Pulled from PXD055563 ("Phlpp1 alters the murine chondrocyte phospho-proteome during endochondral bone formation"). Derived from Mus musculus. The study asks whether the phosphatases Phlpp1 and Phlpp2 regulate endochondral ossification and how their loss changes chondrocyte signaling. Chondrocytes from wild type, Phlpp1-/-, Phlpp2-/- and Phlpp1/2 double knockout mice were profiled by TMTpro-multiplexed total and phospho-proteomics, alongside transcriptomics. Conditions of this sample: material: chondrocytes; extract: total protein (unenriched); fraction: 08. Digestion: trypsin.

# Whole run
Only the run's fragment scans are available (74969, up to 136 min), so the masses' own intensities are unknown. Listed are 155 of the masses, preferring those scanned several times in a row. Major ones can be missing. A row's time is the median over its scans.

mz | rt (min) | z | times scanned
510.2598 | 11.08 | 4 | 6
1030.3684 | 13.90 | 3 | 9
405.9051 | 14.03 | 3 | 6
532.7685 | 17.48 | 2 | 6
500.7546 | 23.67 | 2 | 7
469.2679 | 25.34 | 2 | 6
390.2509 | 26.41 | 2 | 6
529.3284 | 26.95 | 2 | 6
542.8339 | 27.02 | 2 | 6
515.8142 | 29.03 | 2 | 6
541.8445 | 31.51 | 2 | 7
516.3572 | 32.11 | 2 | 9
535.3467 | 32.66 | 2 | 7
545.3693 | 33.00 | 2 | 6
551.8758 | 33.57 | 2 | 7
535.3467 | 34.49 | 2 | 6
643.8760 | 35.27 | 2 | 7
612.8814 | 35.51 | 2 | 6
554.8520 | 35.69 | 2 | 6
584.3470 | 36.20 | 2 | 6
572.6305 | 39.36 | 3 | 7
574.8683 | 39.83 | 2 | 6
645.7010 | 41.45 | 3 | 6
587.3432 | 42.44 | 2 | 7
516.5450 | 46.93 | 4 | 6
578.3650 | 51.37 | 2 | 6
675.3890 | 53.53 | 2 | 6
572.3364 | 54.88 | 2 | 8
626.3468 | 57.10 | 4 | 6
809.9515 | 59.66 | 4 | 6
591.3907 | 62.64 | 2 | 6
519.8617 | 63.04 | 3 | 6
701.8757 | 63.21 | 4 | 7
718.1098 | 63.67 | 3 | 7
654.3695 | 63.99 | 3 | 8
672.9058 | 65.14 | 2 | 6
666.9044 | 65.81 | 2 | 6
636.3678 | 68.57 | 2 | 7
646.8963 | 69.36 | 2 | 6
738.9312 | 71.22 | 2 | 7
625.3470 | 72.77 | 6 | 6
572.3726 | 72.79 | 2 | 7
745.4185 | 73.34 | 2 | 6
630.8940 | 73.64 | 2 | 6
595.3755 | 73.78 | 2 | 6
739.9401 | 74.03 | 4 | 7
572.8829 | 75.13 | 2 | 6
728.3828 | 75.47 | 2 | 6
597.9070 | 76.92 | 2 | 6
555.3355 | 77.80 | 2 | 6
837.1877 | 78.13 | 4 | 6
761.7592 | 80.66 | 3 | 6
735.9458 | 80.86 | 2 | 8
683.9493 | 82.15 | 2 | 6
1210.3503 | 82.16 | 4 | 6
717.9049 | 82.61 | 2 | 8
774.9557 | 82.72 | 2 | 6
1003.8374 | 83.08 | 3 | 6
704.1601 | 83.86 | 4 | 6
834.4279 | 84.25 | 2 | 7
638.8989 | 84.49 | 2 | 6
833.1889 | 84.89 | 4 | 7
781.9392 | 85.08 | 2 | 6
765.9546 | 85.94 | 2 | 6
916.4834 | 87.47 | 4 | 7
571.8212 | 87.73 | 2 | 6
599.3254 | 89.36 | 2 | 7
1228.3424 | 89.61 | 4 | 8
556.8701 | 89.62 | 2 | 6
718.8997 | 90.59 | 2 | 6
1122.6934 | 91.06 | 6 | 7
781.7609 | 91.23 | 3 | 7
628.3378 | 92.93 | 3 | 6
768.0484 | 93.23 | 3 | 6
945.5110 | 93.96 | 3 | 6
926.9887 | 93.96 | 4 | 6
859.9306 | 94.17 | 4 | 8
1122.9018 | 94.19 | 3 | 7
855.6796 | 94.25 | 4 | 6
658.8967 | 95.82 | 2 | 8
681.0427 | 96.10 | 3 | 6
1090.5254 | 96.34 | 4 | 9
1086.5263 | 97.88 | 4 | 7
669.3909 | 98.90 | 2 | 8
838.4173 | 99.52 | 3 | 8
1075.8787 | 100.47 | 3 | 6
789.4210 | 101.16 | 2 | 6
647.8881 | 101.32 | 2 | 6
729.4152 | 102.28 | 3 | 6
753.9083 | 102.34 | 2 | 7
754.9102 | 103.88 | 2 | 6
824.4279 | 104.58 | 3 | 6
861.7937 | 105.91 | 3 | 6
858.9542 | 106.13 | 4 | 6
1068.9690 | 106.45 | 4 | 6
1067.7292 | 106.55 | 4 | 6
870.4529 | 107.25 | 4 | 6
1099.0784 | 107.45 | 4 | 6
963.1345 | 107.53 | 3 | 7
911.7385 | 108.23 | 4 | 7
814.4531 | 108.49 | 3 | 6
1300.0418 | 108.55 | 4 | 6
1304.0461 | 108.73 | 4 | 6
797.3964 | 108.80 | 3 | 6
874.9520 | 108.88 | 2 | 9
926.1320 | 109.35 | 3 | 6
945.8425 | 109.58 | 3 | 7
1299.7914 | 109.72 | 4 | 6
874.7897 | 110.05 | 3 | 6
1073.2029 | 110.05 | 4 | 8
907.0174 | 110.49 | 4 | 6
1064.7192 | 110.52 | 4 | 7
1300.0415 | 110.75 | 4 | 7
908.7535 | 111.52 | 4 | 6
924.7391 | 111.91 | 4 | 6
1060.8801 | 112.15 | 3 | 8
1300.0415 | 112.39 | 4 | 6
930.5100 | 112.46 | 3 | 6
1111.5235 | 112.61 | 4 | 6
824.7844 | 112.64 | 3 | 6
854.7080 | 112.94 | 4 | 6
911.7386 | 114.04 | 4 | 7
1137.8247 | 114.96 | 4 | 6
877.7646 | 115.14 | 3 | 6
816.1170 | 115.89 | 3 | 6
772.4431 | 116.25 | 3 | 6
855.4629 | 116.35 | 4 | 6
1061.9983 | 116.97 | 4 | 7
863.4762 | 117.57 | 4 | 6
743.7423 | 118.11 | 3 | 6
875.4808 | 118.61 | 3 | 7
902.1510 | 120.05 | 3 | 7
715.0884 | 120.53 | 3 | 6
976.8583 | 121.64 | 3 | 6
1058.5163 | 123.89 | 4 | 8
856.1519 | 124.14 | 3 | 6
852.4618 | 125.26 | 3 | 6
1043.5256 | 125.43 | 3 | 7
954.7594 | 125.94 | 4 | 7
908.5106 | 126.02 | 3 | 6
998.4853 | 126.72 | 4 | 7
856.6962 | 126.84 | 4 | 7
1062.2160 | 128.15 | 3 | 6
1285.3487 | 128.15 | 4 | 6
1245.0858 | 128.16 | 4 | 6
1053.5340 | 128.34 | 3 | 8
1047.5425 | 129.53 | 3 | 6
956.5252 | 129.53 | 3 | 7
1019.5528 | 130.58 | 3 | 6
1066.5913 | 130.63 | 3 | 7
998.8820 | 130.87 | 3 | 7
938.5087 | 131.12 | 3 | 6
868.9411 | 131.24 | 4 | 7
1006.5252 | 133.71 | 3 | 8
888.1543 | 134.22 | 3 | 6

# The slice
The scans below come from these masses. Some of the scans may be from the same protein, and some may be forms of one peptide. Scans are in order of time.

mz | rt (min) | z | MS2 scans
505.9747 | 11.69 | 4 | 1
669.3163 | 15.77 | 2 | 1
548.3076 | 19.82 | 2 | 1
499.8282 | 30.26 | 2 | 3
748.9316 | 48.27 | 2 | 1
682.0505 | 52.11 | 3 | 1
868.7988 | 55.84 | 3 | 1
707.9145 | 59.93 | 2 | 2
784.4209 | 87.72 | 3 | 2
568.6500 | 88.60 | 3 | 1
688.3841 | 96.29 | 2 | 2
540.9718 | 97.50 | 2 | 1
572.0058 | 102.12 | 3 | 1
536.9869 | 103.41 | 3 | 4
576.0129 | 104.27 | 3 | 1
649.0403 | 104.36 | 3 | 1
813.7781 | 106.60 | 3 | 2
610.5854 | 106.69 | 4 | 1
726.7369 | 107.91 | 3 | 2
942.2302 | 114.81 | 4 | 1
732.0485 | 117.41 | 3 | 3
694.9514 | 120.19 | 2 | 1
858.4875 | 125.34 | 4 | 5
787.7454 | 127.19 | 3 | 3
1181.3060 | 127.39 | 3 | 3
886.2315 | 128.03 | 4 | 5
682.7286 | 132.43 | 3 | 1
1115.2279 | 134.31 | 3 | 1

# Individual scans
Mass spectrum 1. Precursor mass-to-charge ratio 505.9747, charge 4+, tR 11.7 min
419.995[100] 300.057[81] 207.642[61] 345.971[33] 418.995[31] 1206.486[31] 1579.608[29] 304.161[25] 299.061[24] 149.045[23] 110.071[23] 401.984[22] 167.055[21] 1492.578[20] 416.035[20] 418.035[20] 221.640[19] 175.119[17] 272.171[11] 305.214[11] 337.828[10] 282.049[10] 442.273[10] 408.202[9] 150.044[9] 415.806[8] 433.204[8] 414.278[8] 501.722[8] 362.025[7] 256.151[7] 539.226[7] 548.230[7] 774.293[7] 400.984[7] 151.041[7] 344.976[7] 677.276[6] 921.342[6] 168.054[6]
Possible identities:
#1 (+304.21)-HSGNDERDEEDEER (0.99)
From: PHD finger protein 6 (Phf6, Q9D4J7)
Fragment annotation: 175.119 = y1, 304.161 = y2, 433.204 = y3, 548.230 = y4, 677.276 = y5, 921.342 = y7, 539.226 = y8^2, 1206.486 = y9, 1492.578 = y12, 1579.608 = y13, 442.273 = b1, 221.640 = b1^2, 408.202 = b5^2, 256.151 = b2-H2O^2, 414.278 = a1, 501.722 = p-NH3^4, 110.071 = imm H, 305.214 = whole tag

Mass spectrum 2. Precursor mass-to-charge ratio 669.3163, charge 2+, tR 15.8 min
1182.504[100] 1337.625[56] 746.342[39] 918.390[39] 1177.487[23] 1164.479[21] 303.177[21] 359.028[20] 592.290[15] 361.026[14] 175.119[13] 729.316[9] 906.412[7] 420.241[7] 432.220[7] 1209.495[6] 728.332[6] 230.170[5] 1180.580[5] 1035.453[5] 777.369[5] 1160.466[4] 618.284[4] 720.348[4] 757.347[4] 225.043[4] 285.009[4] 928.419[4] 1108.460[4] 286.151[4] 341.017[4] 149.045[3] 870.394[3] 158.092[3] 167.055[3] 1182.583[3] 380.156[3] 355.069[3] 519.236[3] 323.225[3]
Possible identities:
#1 (+304.21)-DGDQGEEQR (0.99)
From: Receptor-type tyrosine-protein phosphatase delta (Ptprd, Q64487)
Fragment annotation: 175.119 = y1, 303.177 = y2, 432.220 = y3, 618.284 = y5, 746.342 = y6, 918.390 = y8, 420.241 = b1, 592.290 = b3, 720.348 = b4, 777.369 = b5, 906.412 = b6, 1035.453 = b7, 158.092 = y1-NH3, 286.151 = y2-NH3, 728.332 = y6-H2O, 729.316 = y6-NH3, 1337.625 = p

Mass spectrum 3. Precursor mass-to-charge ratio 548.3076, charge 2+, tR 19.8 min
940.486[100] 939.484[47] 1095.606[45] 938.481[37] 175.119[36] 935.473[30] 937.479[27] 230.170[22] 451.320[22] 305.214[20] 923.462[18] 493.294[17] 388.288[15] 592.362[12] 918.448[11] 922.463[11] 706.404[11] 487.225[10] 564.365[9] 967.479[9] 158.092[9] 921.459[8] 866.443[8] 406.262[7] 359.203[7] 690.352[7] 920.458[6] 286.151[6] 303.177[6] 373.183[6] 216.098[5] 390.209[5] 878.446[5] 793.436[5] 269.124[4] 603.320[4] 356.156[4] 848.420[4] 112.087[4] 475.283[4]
Possible identities:
#1 (+304.21)-TSVNSQR (0.99)
From: Origin recognition complex subunit 4 (Orc4, O88708)
Fragment annotation: 175.119 = y1, 303.177 = y2, 390.209 = y3, 603.320 = y5, 690.352 = y6, 406.262 = b1, 493.294 = b2, 592.362 = b3, 706.404 = b4, 793.436 = b5, 158.092 = y1-NH3, 286.151 = y2-NH3, 373.183 = y3-NH3, 487.225 = y4-NH3, 475.283 = b2-H2O, 564.365 = a3, 1095.606 = p, 112.087 = imm R-NH3, 305.214 = whole tag

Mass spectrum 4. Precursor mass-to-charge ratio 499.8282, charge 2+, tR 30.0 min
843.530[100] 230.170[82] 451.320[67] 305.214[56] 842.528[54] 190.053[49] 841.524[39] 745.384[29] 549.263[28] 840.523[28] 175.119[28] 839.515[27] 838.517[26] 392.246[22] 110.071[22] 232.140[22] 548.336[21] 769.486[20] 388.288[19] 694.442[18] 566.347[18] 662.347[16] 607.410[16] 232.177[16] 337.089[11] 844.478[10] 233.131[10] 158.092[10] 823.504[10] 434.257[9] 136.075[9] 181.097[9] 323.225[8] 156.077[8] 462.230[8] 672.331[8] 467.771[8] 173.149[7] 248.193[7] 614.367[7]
Possible identities: no peptide assigned

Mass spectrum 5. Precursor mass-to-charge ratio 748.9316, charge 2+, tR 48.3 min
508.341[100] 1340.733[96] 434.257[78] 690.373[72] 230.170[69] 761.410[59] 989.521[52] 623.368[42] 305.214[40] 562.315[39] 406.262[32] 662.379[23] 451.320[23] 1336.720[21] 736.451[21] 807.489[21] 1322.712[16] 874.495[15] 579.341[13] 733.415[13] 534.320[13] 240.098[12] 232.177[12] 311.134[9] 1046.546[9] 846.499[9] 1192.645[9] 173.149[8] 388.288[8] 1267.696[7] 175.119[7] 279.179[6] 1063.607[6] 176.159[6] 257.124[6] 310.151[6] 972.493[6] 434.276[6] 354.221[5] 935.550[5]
Possible identities:
#1 (+304.21)-EQQALDGK(+304.21) (0.99)
From: Transcription factor SOX-5 (Sox5, P35710)
Fragment annotation: 451.320 = y1, 508.341 = y2, 623.368 = y3, 736.451 = y4, 807.489 = y5, 935.550 = y6, 1063.607 = y7, 434.257 = b1, 562.315 = b2, 690.373 = b3, 761.410 = b4, 874.495 = b5, 989.521 = b6, 1046.546 = b7, 972.493 = b6-NH3, 406.262 = a1, 534.320 = a2, 662.379 = a3, 733.415 = a4, 846.499 = a5, 257.124 = internal QQ, 305.214 = whole tag

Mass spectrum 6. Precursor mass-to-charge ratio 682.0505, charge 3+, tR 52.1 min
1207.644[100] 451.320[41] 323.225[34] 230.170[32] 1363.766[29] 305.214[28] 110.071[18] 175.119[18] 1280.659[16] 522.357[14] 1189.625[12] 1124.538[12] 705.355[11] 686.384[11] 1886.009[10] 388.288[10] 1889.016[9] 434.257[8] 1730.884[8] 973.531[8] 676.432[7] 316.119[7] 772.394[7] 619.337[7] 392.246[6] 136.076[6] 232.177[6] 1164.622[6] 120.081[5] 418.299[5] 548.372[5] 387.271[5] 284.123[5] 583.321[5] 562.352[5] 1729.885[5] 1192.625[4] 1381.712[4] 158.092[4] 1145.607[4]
Possible identities:
#1 (+304.21)-K(+304.21)DDT(-18.01)DDEIAK(+304.21) (0.40)
#2 (+304.21)-K(+304.21)DDTD(-18.01)DEIAK(+304.21) (0.15)
#3 (+304.21)-K(+304.21)DD(-18.01)TDDEIAK(+304.21) (0.15)
#4 (+304.21)-K(+304.21)D(-18.01)DTDDEIAK(+304.21) (0.15)
From: Calnexin (Canx, P35564)
Fragment annotation (best match): 451.320 = y1, 522.357 = y2, 583.321 = b5^2, 1280.659 = b6, 705.355 = b7^2, 305.214 = whole tag

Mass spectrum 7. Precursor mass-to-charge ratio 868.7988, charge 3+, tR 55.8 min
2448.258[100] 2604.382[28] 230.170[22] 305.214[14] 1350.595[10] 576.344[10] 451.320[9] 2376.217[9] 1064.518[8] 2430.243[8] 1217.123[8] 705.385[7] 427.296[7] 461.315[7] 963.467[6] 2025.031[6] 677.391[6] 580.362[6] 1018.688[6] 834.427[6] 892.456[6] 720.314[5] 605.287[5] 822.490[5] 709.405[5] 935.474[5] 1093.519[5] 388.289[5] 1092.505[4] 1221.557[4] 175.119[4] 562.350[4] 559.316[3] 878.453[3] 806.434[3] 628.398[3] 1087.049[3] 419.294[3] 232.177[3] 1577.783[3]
Possible identities:
#1 (+304.21)-RDEEEEEEK(+304.21)LEEK(+304.21) (0.99)
From: Calnexin (Canx, P35564)
Fragment annotation: 451.320 = y1, 580.362 = y2, 709.405 = y3, 822.490 = y4, 461.315 = b1, 576.344 = b2, 705.385 = b3, 834.427 = b4, 963.467 = b5, 1092.505 = b6, 1221.557 = b7, 1350.595 = b8, 2025.031 = b11, 562.350 = y2-H2O, 559.316 = b2-NH3, 677.391 = a3, 806.434 = a4, 935.474 = a5, 1064.518 = a6, 2604.382 = p, 305.214 = whole tag

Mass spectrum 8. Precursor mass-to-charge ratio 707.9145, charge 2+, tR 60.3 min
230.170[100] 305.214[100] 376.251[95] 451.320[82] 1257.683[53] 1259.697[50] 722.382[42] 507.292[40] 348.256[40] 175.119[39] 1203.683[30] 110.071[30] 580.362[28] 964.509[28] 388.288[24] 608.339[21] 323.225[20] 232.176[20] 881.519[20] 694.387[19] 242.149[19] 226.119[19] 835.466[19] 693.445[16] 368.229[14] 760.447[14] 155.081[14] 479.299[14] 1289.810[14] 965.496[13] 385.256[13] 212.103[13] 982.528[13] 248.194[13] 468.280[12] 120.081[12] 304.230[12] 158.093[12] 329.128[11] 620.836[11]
Possible identities:
#1 (+304.21)-AMTNLEK(+304.21) (0.99)
From: Transcription factor SOX-5 (Sox5, P35710)
Fragment annotation: 451.320 = y1, 580.362 = y2, 693.445 = y3, 376.251 = b1, 507.292 = b2, 608.339 = b3, 722.382 = b4, 835.466 = b5, 964.509 = b6, 348.256 = a1, 479.299 = a2, 694.387 = a4, 305.214 = whole tag

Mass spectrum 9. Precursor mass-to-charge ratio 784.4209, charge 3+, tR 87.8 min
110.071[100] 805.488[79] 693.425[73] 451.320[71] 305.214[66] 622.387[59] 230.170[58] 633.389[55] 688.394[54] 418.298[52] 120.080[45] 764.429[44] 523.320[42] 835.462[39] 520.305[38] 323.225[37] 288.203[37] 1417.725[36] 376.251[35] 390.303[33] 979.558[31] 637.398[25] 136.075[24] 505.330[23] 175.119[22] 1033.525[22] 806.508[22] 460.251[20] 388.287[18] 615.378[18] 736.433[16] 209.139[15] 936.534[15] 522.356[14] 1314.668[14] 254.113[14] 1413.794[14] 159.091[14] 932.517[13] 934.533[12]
Possible identities:
#1 (+304.21)-GGTPAFVPSSLSSQASLPTSR (0.90)
From: PDZ and LIM domain protein 2 (Pdlim2, Q8R1G6)
Fragment annotation: 175.119 = y1, 460.251 = y4, 1033.525 = y10, 1417.725 = y14, 520.305 = b3, 688.394 = b5, 835.462 = b6, 934.533 = b7, 120.080 = imm F, 305.214 = whole tag
Probably co-isolated: (+304.21)-LSQMPAWK(+304.21), 2+, precursor 784.96. Ions: 451.320 = y1, 505.330 = b2, 633.389 = b3, 637.398 = y2, 764.429 = b4, 805.488 = y4, 932.517 = b6, 936.534 = y5

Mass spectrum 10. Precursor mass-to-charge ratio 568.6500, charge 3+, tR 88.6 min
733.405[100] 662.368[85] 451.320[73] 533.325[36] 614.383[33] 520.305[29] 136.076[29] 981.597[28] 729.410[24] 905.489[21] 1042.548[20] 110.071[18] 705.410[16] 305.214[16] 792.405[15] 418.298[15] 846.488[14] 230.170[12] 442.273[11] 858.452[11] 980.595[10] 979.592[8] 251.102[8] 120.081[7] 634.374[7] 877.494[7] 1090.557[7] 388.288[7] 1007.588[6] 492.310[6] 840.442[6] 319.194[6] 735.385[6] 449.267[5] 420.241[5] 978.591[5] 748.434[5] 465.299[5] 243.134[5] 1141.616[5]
Possible identities:
#1 (+304.21)-LDEALEDYK(+304.21) (0.99)
From: Tetratricopeptide repeat protein 1 (Ttc1, Q91Z38)
Fragment annotation: 451.320 = y1, 614.383 = y2, 729.410 = y3, 858.452 = y4, 418.298 = b1, 533.325 = b2, 662.368 = b3, 733.405 = b4, 846.488 = b5, 1090.557 = b7, 840.442 = y4-H2O, 634.374 = a3, 705.410 = a4, 243.134 = internal LE, 136.076 = imm Y, 305.214 = whole tag

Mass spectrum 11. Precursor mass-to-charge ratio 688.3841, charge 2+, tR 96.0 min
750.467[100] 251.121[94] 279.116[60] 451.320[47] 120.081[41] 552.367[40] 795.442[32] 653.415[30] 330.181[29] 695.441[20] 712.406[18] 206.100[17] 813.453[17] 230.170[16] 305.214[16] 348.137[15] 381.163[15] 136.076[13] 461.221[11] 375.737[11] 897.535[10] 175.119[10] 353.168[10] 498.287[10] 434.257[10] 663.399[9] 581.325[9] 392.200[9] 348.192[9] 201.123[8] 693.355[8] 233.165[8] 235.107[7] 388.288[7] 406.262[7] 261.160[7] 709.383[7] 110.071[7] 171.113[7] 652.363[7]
Possible identities:
#1 MFLSFPTTK(+304.21) (0.99)
From: Hemoglobin subunit alpha (HBA, P01966, Bos taurus) (or a close relative), a common contaminant
Fragment annotation: 451.320 = y1, 552.367 = y2, 653.415 = y3, 750.467 = y4, 375.737 = y4^2, 897.535 = y5, 279.116 = b2, 392.200 = b3, 461.221 = b4-H2O, 251.121 = a2, 201.123 = internal LS, 233.165 = internal FL-CO, 235.107 = internal SF, 261.160 = internal FL, 330.181 = internal FLS-H2O, 348.192 = internal FLS, 120.081 = imm F, 305.214 = whole tag

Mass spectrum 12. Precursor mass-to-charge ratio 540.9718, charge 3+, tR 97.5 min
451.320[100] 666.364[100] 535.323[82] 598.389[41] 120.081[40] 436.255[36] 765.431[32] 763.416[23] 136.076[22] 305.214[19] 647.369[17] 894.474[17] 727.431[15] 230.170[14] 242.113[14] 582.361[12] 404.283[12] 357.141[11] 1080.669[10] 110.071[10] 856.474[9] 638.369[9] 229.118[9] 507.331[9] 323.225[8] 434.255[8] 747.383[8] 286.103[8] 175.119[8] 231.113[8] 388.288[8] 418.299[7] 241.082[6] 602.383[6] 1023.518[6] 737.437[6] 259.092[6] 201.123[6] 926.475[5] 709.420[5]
Possible identities:
#1 (+304.21)-MVMVEEFK(+304.21) (0.99)
From: Poly(A) polymerase alpha (Papola, Q61183)
Fragment annotation: 451.320 = y1, 598.389 = y2, 727.431 = y3, 856.474 = y4, 436.255 = b1, 535.323 = b2, 666.364 = b3, 765.431 = b4, 894.474 = b5, 1023.518 = b6, 709.420 = y3-H2O, 507.331 = a2, 638.369 = a3, 737.437 = a4, 201.123 = internal VE-CO, 229.118 = internal VE, 241.082 = internal EE-H2O, 259.092 = internal EE, 120.081 = imm F, 305.214 = whole tag

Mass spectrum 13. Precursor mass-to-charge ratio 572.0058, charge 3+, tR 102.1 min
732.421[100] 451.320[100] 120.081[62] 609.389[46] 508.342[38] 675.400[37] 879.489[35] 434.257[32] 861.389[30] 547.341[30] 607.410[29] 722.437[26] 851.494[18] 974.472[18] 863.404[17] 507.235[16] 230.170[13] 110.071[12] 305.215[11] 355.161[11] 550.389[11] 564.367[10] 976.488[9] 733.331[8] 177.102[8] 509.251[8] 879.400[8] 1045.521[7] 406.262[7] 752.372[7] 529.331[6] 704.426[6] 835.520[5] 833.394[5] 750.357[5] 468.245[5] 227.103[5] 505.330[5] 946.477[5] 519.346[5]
Possible identities:
#1 (+304.21)-ELQGFLDGVK(+304.21) (0.99)
From: Negative elongation factor B (Nelfb, Q8C4Y3)
Fragment annotation: 451.320 = y1, 550.389 = y2, 607.410 = y3, 722.437 = y4, 835.520 = y5, 434.257 = b1, 547.341 = b2, 675.400 = b3, 732.421 = b4, 879.489 = b5, 704.426 = y4-H2O, 529.331 = b2-H2O, 406.262 = a1, 519.346 = a2, 851.494 = a5, 120.081 = imm F, 305.215 = whole tag

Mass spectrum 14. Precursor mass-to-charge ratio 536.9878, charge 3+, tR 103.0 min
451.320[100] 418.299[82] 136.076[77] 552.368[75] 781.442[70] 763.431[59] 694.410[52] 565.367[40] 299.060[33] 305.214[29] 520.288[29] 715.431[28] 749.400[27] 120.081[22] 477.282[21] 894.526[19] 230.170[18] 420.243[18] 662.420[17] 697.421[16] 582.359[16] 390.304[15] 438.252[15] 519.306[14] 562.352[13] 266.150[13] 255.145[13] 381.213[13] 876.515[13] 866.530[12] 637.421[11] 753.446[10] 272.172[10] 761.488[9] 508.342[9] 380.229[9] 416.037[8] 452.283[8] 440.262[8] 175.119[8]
Possible identities:
#1 (+304.21)-LFESLYTK(+304.21) (0.99)
From: RNA-binding protein 27 (Rbm27, Q5SFM8)
Fragment annotation: 451.320 = y1, 552.368 = y2, 715.431 = y3, 418.299 = b1, 565.367 = b2, 694.410 = b3, 781.442 = b4, 894.526 = b5, 697.421 = y3-H2O, 763.431 = b4-H2O, 876.515 = b5-H2O, 390.304 = a1, 753.446 = a4, 866.530 = a5, 120.081 = imm F, 136.076 = imm Y, 305.214 = whole tag

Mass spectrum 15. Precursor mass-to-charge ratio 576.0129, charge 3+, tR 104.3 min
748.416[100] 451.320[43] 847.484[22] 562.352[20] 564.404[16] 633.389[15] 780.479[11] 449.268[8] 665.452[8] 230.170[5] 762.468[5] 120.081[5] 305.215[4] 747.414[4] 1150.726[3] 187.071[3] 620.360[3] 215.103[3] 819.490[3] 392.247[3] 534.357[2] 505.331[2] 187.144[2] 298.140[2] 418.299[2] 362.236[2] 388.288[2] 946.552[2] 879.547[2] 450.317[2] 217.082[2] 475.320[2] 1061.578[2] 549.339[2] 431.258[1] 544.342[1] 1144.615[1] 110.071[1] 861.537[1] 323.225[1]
Possible identities:
#1 (+304.21)-GSLADVVDTLK(+304.21) (0.99)
From: Transcription factor SOX-5 (Sox5, P35710) (or a close relative)
Fragment annotation: 451.320 = y1, 564.404 = y2, 665.452 = y3, 780.479 = y4, 879.547 = y5, 362.236 = b1, 449.268 = b2, 562.352 = b3, 633.389 = b4, 748.416 = b5, 847.484 = b6, 946.552 = b7, 1061.578 = b8, 762.468 = y4-H2O, 861.537 = y5-H2O, 431.258 = b2-H2O, 544.342 = b3-H2O, 1144.615 = b9-H2O, 534.357 = a3, 819.490 = a6, 187.071 = internal AD, 215.103 = internal DV, 217.082 = internal DT, 305.215 = whole tag

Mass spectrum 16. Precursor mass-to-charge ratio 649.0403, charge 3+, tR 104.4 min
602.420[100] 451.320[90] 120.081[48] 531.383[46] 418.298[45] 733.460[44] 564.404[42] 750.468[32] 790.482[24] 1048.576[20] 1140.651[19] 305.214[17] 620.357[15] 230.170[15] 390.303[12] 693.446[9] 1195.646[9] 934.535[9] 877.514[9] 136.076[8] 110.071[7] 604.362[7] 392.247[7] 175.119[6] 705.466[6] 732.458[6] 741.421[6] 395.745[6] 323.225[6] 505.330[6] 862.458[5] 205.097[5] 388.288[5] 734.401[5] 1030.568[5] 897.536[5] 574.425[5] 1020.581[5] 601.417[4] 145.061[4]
Possible identities:
#1 (+304.21)-LLAMGSGNFGEIK(+304.21) (0.99)
From: Transcription factor SOX-5 (Sox5, P35710)
Fragment annotation: 451.320 = y1, 564.404 = y2, 693.446 = y3, 750.468 = y4, 897.536 = y5, 418.298 = b1, 531.383 = b2, 602.420 = b3, 733.460 = b4, 790.482 = b5, 877.514 = b6, 934.535 = b7, 1048.576 = b8, 1195.646 = b9, 732.458 = y4-H2O, 1030.568 = b8-H2O, 390.303 = a1, 574.425 = a3, 705.466 = a4, 1020.581 = a8, 145.061 = internal GS, 205.097 = internal FG, 120.081 = imm F, 305.214 = whole tag

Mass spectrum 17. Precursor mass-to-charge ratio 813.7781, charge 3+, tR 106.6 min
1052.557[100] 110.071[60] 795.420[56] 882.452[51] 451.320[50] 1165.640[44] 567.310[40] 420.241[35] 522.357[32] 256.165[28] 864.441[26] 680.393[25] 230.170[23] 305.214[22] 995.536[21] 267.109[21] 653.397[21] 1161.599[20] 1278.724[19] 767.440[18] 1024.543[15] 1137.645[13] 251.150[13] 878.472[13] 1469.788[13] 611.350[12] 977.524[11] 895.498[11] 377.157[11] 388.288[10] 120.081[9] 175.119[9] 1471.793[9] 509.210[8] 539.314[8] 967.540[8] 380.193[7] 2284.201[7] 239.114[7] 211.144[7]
Possible identities:
#1 (+304.21)-DFIDSLGLLHEQNMAK(+304.21) (0.99)
From: Eukaryotic translation initiation factor 3 subunit M (Eif3m, Q99JX4)
Fragment annotation: 451.320 = y1, 522.357 = y2, 653.397 = y3, 767.440 = y4, 895.498 = y5, 1024.543 = y6, 1161.599 = y7, 420.241 = b1, 567.310 = b2, 680.393 = b3, 795.420 = b4, 882.452 = b5, 995.536 = b6, 1052.557 = b7, 1165.640 = b8, 1278.724 = b9, 878.472 = y5-NH3, 864.441 = b5-H2O, 977.524 = b6-H2O, 539.314 = a2, 967.540 = a6, 1137.645 = a8, 239.114 = internal HE-CO, 251.150 = internal LH, 267.109 = internal HE, 380.193 = internal LHE, 509.210 = internal HEQN, 110.071 = imm H, 120.081 = imm F, 305.214 = whole tag

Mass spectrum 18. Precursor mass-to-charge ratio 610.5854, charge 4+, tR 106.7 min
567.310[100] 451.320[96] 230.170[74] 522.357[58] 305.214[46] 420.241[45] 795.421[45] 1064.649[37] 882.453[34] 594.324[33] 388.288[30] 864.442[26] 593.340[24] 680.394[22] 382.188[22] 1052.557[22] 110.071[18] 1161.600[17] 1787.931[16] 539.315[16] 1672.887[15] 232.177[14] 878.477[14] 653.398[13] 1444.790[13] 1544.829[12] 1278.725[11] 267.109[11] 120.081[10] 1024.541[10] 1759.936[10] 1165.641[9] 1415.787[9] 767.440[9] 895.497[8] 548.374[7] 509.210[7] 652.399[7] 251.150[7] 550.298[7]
The same neutral mass as scan 17, at another charge and at about the same time. Recurring here: scan 17's b9, y1, y2, y3, y4, y5, y6 and y7.
Possible identities:
#1 (+304.21)-DFIDSLGLLHEQNMAK(+304.21) (0.99)
From: Eukaryotic translation initiation factor 3 subunit M (Eif3m, Q99JX4)
Fragment annotation: 451.320 = y1, 522.357 = y2, 653.398 = y3, 767.440 = y4, 895.497 = y5, 1024.541 = y6, 1161.600 = y7, 1444.790 = y10, 1759.936 = y13, 420.241 = b1, 567.310 = b2, 680.394 = b3, 795.421 = b4, 882.453 = b5, 1052.557 = b7, 1165.641 = b8, 1278.725 = b9, 1415.787 = b10, 1544.829 = b11, 1672.887 = b12, 878.477 = y5-NH3, 864.442 = b5-H2O, 539.315 = a2, 652.399 = a3, 251.150 = internal LH, 267.109 = internal HE, 509.210 = internal HEQN, 110.071 = imm H, 120.081 = imm F, 305.214 = whole tag

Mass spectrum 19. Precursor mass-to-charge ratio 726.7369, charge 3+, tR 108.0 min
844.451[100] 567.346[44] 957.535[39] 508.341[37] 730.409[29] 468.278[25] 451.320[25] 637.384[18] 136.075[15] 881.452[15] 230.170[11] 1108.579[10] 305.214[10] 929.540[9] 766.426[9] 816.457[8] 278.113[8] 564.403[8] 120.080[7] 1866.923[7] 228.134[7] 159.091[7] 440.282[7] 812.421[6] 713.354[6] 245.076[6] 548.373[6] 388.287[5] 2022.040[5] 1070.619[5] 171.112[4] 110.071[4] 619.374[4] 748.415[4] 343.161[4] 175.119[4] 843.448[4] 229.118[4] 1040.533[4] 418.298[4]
Possible identities:
#1 (+304.21)-YVYNIIGGLDEEGK(+304.21) (0.99)
From: Proteasome subunit beta type-1 (Psmb1, O09061)
Fragment annotation: 451.320 = y1, 508.341 = y2, 637.384 = y3, 766.426 = y4, 881.452 = y5, 1108.579 = y8, 468.278 = b1, 567.346 = b2, 730.409 = b3, 844.451 = b4, 957.535 = b5, 1070.619 = b6, 619.374 = y3-H2O, 748.415 = y4-H2O, 440.282 = a1, 816.457 = a4, 929.540 = a5, 171.112 = internal IG, 228.134 = internal NI, 229.118 = internal LD, 245.076 = internal DE, 278.113 = internal YN, 343.161 = internal GGLD, 136.075 = imm Y, 305.214 = whole tag

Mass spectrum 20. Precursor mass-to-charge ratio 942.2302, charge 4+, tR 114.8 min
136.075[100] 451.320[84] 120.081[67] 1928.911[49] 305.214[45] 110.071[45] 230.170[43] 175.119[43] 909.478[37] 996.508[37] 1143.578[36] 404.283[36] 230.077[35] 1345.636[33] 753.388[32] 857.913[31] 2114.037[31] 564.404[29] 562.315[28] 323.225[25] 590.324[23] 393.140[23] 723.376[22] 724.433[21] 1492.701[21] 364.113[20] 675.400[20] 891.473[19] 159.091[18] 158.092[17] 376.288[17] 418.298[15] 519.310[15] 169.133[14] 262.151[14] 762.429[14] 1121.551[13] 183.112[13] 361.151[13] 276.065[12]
Possible identities:
#1 (+304.21)-GAELSEENSEGGLHVDLAQIIEAC(+57.02)DVC(+57.02)LK(+304.21) picked at isotope +1 (0.90)
From: Eukaryotic translation initiation factor 3 subunit M (Eif3m, Q99JX4)
Fragment annotation: 451.320 = y1, 564.404 = y2, 724.433 = y3, 562.315 = b3, 675.400 = b4, 762.429 = b5, 891.473 = b6, 857.913 = b14^2, 1928.911 = b16, 110.071 = imm H, 305.214 = whole tag

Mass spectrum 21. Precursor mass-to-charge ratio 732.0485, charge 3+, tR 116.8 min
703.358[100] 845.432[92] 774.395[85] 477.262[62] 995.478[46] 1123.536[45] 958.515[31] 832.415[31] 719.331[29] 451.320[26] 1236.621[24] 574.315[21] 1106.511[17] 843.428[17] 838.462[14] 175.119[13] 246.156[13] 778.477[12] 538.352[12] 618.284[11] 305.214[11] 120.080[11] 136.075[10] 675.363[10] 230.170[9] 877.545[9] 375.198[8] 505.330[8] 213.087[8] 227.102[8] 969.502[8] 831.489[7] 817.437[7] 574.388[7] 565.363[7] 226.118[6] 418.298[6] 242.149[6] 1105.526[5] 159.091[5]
Possible identities:
#1 (+304.21)-GDPEAALIQYLTNEEAR (0.99)
From: RNA-binding protein 27 (Rbm27, Q5SFM8)
Fragment annotation: 175.119 = y1, 246.156 = y2, 375.198 = y3, 618.284 = y5, 719.331 = y6, 832.415 = y7, 995.478 = y8, 1123.536 = y9, 1236.621 = y10, 675.363 = y11^2, 477.262 = b2, 574.315 = b3, 703.358 = b4, 774.395 = b5, 845.432 = b6, 958.515 = b7, 1105.526 = y9-H2O, 1106.511 = y9-NH3, 817.437 = a6, 213.087 = internal DP, 227.102 = internal PE, 242.149 = internal IQ, 136.075 = imm Y, 305.214 = whole tag

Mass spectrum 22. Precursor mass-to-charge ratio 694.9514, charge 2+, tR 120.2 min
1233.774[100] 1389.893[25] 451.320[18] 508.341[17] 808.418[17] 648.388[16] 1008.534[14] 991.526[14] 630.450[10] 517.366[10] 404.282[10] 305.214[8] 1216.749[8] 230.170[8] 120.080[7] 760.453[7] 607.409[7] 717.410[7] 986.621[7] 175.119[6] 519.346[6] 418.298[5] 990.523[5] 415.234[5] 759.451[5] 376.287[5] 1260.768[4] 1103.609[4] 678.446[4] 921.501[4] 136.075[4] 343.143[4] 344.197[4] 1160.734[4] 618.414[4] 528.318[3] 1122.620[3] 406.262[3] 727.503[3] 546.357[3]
Possible identities:
#1 (+304.21)-VLIPVFALGR (0.90)
From: Integrator complex subunit 11 (Ints11, Q9CWS4)
Fragment annotation: 175.119 = y1, 759.451 = y7, 404.282 = b1, 517.366 = b2, 630.450 = b3, 727.503 = b4, 376.287 = a1, 120.080 = imm F, 305.214 = whole tag
Probably co-isolated: (+304.21)-TIEC(+57.02)ISLIGLAVGK(+304.21), 3+, precursor 694.75. Ions: 451.320 = y1, 508.341 = y2, 519.346 = b2, 607.409 = y3, 648.388 = b3, 678.446 = y4, 808.418 = b4, 921.501 = b5, 1008.534 = b6

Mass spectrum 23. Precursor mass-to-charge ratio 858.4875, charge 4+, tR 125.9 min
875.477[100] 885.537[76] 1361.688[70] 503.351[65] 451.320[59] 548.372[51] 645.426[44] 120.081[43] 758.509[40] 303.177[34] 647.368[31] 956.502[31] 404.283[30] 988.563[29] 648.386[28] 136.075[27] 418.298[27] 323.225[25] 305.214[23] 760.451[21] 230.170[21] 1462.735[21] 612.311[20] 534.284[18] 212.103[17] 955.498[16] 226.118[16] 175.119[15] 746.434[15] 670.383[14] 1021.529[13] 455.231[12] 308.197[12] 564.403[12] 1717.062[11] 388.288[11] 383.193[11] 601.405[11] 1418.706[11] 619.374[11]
Possible identities:
#1 (+304.21)-INLLQQQIQVQGQLPPLM(+15.99)IPVFPPDQR (0.90)
From: Transcription factor SOX-5 (Sox5, P35710)
Fragment annotation: 175.119 = y1, 303.177 = y2, 612.311 = y5, 955.498 = y8, 418.298 = b1, 645.426 = b3, 758.509 = b4, 308.197 = internal LPP, 455.231 = internal PPLM(+15.99), 120.081 = imm F, 305.214 = whole tag

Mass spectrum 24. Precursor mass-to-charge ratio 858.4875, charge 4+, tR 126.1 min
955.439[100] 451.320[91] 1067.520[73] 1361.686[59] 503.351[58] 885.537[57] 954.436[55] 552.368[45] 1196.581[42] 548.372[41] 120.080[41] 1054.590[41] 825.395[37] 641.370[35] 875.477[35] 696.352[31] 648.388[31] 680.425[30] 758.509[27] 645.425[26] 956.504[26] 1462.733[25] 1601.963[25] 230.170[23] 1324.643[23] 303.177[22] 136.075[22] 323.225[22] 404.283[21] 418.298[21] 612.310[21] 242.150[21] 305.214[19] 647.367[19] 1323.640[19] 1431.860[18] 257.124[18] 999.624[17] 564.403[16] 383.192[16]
Possible identities:
#1 (+304.21)-VTK(+304.21)PNIPEAIRRNYELMESEK(+304.21) picked at isotope +1 (0.25)
#2 (+304.21)-INLLQQQIQVQGQLPPLM(+15.99)IPVFPPDQR (0.20)
Fragment annotation (best match): 451.320 = y1, 404.283 = b1, 136.075 = imm Y, 305.214 = whole tag

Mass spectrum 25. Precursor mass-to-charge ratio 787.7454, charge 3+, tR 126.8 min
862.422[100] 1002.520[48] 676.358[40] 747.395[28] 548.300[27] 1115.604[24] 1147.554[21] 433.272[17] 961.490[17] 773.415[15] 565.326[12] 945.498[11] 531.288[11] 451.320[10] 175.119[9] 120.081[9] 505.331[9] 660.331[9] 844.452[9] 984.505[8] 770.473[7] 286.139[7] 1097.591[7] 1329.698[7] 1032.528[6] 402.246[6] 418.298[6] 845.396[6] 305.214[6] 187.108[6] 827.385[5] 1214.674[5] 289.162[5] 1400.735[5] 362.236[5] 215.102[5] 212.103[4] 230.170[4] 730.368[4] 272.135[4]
Possible identities:
#1 (+304.21)-GADQADVADVLGTALEELNR (0.99)
From: Chondroitin sulfate synthase 2 (Chpf, Q6IQX7)
Fragment annotation: 175.119 = y1, 289.162 = y2, 402.246 = y3, 531.288 = y4, 660.331 = y5, 773.415 = y6, 844.452 = y7, 945.498 = y8, 1002.520 = y9, 1115.604 = y10, 1214.674 = y11, 1329.698 = y12, 1400.735 = y13, 362.236 = b1, 433.272 = b2, 548.300 = b3, 676.358 = b4, 747.395 = b5, 862.422 = b6, 961.490 = b7, 1032.528 = b8, 1147.554 = b9, 272.135 = y2-NH3, 984.505 = y9-H2O, 1097.591 = y10-H2O, 730.368 = b5-NH3, 845.396 = b6-NH3, 187.108 = internal DV-CO, 215.102 = internal DV, 286.139 = internal ADV, 305.214 = whole tag

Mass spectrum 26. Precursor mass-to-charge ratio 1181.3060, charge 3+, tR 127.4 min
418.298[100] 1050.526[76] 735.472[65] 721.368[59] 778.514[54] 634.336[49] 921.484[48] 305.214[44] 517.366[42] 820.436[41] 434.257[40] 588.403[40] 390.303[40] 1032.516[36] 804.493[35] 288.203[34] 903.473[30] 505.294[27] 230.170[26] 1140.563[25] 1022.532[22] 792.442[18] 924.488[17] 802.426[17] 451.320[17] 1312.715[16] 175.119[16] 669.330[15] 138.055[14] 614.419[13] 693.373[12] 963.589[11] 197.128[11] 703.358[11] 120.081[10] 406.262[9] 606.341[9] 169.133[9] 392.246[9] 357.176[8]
Possible identities:
#1 (+304.21)-IPVIENLGATLDQFDAIDFSDNEIRK(+304.21) (0.60)
From: U2 small nuclear ribonucleoprotein A' (Snrpa1, P57784), if the peptide is right
Fragment annotation: 451.320 = y1, 963.589 = y5, 1312.715 = y8, 418.298 = b1, 614.419 = b3, 390.303 = a1, 357.176 = internal IEN, 120.081 = imm F, 305.214 = whole tag

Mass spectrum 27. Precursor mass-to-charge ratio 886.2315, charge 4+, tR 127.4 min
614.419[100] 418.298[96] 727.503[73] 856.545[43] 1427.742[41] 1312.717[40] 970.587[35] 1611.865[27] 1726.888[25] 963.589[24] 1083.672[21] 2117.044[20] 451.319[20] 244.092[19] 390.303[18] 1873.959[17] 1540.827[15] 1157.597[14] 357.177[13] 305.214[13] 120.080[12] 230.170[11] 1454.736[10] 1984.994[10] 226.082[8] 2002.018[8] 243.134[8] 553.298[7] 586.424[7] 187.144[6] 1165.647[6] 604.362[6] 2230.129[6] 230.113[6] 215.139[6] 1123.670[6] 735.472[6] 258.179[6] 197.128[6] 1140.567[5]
Possible identities:
#1 (+304.21)-IPVIENLGATLDQFDAIDFSDNEIRK(+304.21) (0.99)
From: U2 small nuclear ribonucleoprotein A' (Snrpa1, P57784)
Fragment annotation: 451.319 = y1, 963.589 = y5, 1165.647 = y7, 1312.717 = y8, 1427.742 = y9, 1540.827 = y10, 1611.865 = y11, 1726.888 = y12, 1873.959 = y13, 2002.018 = y14, 2117.044 = y15, 2230.129 = y16, 418.298 = b1, 614.419 = b3, 727.503 = b4, 856.545 = b5, 970.587 = b6, 1083.672 = b7, 1984.994 = y14-NH3, 1123.670 = b8-NH3, 390.303 = a1, 586.424 = a3, 187.144 = internal TL-CO, 197.128 = internal PV, 215.139 = internal TL, 226.082 = internal EN-H2O, 230.113 = internal GAT, 243.134 = internal IE, 244.092 = internal EN, 357.177 = internal IEN, 553.298 = internal PVIEN, 120.080 = imm F, 305.214 = whole tag

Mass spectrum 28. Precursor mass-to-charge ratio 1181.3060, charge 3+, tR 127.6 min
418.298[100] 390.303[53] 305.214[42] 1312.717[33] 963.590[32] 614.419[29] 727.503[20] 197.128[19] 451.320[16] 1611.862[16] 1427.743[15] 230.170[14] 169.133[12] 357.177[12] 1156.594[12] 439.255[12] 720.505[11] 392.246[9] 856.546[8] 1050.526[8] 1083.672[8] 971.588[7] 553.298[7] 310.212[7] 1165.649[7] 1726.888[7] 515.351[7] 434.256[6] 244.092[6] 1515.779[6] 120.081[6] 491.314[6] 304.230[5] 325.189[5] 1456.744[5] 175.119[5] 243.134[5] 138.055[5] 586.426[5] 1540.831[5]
The same neutral mass as scan 27, at another charge and at about the same time. The peaks in common include scan 27's y1, y5, y7, y8, y9, y10, y11 and y12.
Possible identities:
#1 (+304.21)-IPVIENLGATLDQFDAIDFSDNEIRK(+304.21) (0.99)
From: U2 small nuclear ribonucleoprotein A' (Snrpa1, P57784)
Fragment annotation: 451.320 = y1, 720.505 = y3, 963.590 = y5, 1165.649 = y7, 1312.717 = y8, 1427.743 = y9, 1540.831 = y10, 1611.862 = y11, 1726.888 = y12, 418.298 = b1, 515.351 = b2, 614.419 = b3, 727.503 = b4, 856.546 = b5, 1083.672 = b7, 390.303 = a1, 586.426 = a3, 169.133 = internal PV-CO, 197.128 = internal PV, 243.134 = internal IE, 244.092 = internal EN, 310.212 = internal PVI, 357.177 = internal IEN, 439.255 = internal PVIE, 553.298 = internal PVIEN, 120.081 = imm F, 305.214 = whole tag

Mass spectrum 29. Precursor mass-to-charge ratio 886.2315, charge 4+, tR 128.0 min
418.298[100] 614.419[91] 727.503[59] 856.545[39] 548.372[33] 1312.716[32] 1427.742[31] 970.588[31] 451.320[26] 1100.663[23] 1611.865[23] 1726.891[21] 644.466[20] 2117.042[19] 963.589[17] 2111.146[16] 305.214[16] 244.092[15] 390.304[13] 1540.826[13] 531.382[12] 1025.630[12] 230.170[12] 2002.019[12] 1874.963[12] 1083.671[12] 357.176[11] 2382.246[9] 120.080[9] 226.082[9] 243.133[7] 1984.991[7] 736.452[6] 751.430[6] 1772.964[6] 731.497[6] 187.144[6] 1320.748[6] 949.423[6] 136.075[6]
The same precursor as scan 27. Recurring here: scan 27's y5, y8, y9, y10, y11, y12, y14 and y15.
Possible identities:
#1 (+304.21)-IPVIENLGATLDQFDAIDFSDNEIRK(+304.21) (0.99)
From: U2 small nuclear ribonucleoprotein A' (Snrpa1, P57784)
Fragment annotation: 451.320 = y1, 963.589 = y5, 1312.716 = y8, 1427.742 = y9, 1540.826 = y10, 1611.865 = y11, 1726.891 = y12, 2002.019 = y14, 2117.042 = y15, 418.298 = b1, 614.419 = b3, 727.503 = b4, 856.545 = b5, 970.588 = b6, 1083.671 = b7, 1984.991 = y14-NH3, 390.304 = a1, 226.082 = internal EN-H2O, 243.133 = internal IE, 244.092 = internal EN, 357.176 = internal IEN, 120.080 = imm F, 305.214 = whole tag

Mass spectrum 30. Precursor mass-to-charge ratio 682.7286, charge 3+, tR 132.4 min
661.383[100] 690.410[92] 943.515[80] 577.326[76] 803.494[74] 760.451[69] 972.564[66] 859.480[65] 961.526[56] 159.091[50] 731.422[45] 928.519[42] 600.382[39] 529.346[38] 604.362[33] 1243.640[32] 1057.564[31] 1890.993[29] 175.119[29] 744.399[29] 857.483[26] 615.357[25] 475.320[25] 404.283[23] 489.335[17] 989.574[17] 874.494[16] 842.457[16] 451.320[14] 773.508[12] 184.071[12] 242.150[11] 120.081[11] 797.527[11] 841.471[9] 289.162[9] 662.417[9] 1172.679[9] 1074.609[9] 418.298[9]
Possible identities:
#1 (+304.21)-VAEGVNSLLQMAGLLAR (0.99)
From: Replication factor C subunit 2 (Rfc2, Q9WUK4)
Fragment annotation: 175.119 = y1, 529.346 = y5, 600.382 = y6, 731.422 = y7, 859.480 = y8, 972.564 = y9, 1172.679 = y11, 404.283 = b1, 475.320 = b2, 604.362 = b3, 661.383 = b4, 760.451 = b5, 874.494 = b6, 961.526 = b7, 1074.609 = b8, 842.457 = y8-NH3, 943.515 = b7-H2O, 242.150 = internal LQ
Probably co-isolated: (+304.21)-SGQLLWEALENLVNR, 3+, precursor 682.71. Ions: 289.162 = y2, 577.326 = b3, 615.357 = y5, 690.410 = b4, 744.399 = y6, 803.494 = b5, 857.483 = y7, 928.519 = y8, 989.574 = b6, 1057.564 = y9, 1243.640 = y10

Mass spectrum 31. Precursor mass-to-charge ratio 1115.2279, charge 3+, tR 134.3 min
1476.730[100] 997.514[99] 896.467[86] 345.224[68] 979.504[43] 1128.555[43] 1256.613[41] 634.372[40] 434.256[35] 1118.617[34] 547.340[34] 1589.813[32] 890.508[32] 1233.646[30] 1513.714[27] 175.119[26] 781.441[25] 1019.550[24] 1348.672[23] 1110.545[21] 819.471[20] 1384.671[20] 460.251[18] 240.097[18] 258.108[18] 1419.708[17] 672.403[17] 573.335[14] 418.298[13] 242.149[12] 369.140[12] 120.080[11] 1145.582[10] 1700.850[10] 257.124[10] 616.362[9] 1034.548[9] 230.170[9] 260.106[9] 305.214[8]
Possible identities:
#1 (+304.21)-EISFDTMQQELQIGADDVEAFVIDAVR (0.99)
From: Eukaryotic translation initiation factor 3 subunit M (Eif3m, Q99JX4)
Fragment annotation: 175.119 = y1, 345.224 = y3, 460.251 = y4, 573.335 = y5, 672.403 = y6, 819.471 = y7, 890.508 = y8, 1019.550 = y9, 1118.617 = y10, 1233.646 = y11, 1348.672 = y12, 1419.708 = y13, 1476.730 = y14, 1589.813 = y15, 434.256 = b1, 547.340 = b2, 634.372 = b3, 781.441 = b4, 896.467 = b5, 997.514 = b6, 1128.555 = b7, 1256.613 = b8, 1384.671 = b9, 1513.714 = b10, 1700.850 = y16-NH3, 616.362 = b3-H2O, 979.504 = b6-H2O, 1110.545 = b7-H2O, 240.097 = internal QE-H2O, 242.149 = internal LQ, 257.124 = internal QQ, 258.108 = internal QE, 260.106 = internal MQ, 120.080 = imm F, 305.214 = whole tag

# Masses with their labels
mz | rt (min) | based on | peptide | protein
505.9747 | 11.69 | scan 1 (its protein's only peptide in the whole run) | (+304.21)-HSGNDERDEEDEER | Phf6 (rests on one peptide)
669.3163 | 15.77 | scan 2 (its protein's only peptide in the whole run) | (+304.21)-DGDQGEEQR | Ptprd (rests on one peptide)
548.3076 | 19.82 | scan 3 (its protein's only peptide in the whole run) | (+304.21)-TSVNSQR | Orc4 (rests on one peptide)
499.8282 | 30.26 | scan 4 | not assigned | -
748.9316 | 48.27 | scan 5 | (+304.21)-EQQALDGK(+304.21) | Sox5
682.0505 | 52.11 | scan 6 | (+304.21)-K(+304.21)DDT(-18.01)DDEIAK(+304.21) (site uncertain) | Canx
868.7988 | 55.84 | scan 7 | (+304.21)-RDEEEEEEK(+304.21)LEEK(+304.21) | Canx
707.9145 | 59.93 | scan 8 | (+304.21)-AMTNLEK(+304.21) | Sox5
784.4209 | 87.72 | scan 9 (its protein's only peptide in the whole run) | (+304.21)-GGTPAFVPSSLSSQASLPTSR | Pdlim2 (rests on one peptide)
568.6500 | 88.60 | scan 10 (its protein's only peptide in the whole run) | (+304.21)-LDEALEDYK(+304.21) | Ttc1 (rests on one peptide)
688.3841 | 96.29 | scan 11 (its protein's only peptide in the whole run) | MFLSFPTTK(+304.21) | HBA of Bos taurus (or a close relative), a contaminant (rests on one peptide)
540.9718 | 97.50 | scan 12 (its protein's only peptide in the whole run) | (+304.21)-MVMVEEFK(+304.21) | Papola (rests on one peptide)
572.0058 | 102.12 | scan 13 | (+304.21)-ELQGFLDGVK(+304.21) | Nelfb
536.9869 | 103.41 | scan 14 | (+304.21)-LFESLYTK(+304.21) | Rbm27
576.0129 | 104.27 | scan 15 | (+304.21)-GSLADVVDTLK(+304.21) | Sox5 (or a close relative)
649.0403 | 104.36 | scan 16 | (+304.21)-LLAMGSGNFGEIK(+304.21) | Sox5
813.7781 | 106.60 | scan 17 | (+304.21)-DFIDSLGLLHEQNMAK(+304.21) | Eif3m
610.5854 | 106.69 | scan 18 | (+304.21)-DFIDSLGLLHEQNMAK(+304.21) | Eif3m
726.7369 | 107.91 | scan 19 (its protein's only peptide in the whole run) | (+304.21)-YVYNIIGGLDEEGK(+304.21) | Psmb1 (rests on one peptide)
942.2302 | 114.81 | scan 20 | (+304.21)-GAELSEENSEGGLHVDLAQIIEAC(+57.02)DVC(+57.02)LK(+304.21) picked at isotope +1 | Eif3m
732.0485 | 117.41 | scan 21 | (+304.21)-GDPEAALIQYLTNEEAR | Rbm27
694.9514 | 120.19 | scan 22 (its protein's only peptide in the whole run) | (+304.21)-VLIPVFALGR | Ints11 (rests on one peptide)
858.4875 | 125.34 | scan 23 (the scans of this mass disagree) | (+304.21)-INLLQQQIQVQGQLPPLM(+15.99)IPVFPPDQR | Sox5
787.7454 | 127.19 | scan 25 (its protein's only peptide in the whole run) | (+304.21)-GADQADVADVLGTALEELNR | Chpf (rests on one peptide)
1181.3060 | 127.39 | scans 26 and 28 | (+304.21)-IPVIENLGATLDQFDAIDFSDNEIRK(+304.21) | Snrpa1
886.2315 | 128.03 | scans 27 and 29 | (+304.21)-IPVIENLGATLDQFDAIDFSDNEIRK(+304.21) | Snrpa1
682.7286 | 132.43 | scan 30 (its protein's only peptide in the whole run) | (+304.21)-VAEGVNSLLQMAGLLAR | Rfc2 (rests on one peptide)
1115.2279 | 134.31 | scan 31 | (+304.21)-EISFDTMQQELQIGADDVEAFVIDAVR | Eif3m

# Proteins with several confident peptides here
- Scans 5, 8, 15, 16 and 23: 5 peptides of Transcription factor SOX-5 (Sox5, P35710). These scans cover residues 137-147, 177-189, 262-288, 473-480 and 596-602 of its 763 residues. 1 of the peptides could also come from a close relative.
- Scans 6 and 7: 2 peptides of Calnexin (Canx, P35564). These scans cover residues 91-100 and 538-550 of its 591 residues.
- Scans 14 and 21: 2 peptides of RNA-binding protein 27 (Rbm27, Q5SFM8). These scans cover residues 68-75 and 636-652 of its 1060 residues.
- Scans 17, 18, 20 and 31: 3 peptides of Eukaryotic translation initiation factor 3 subunit M (Eif3m, Q99JX4). These scans cover residues 26-54, 261-276 and 291-317 of its 374 residues.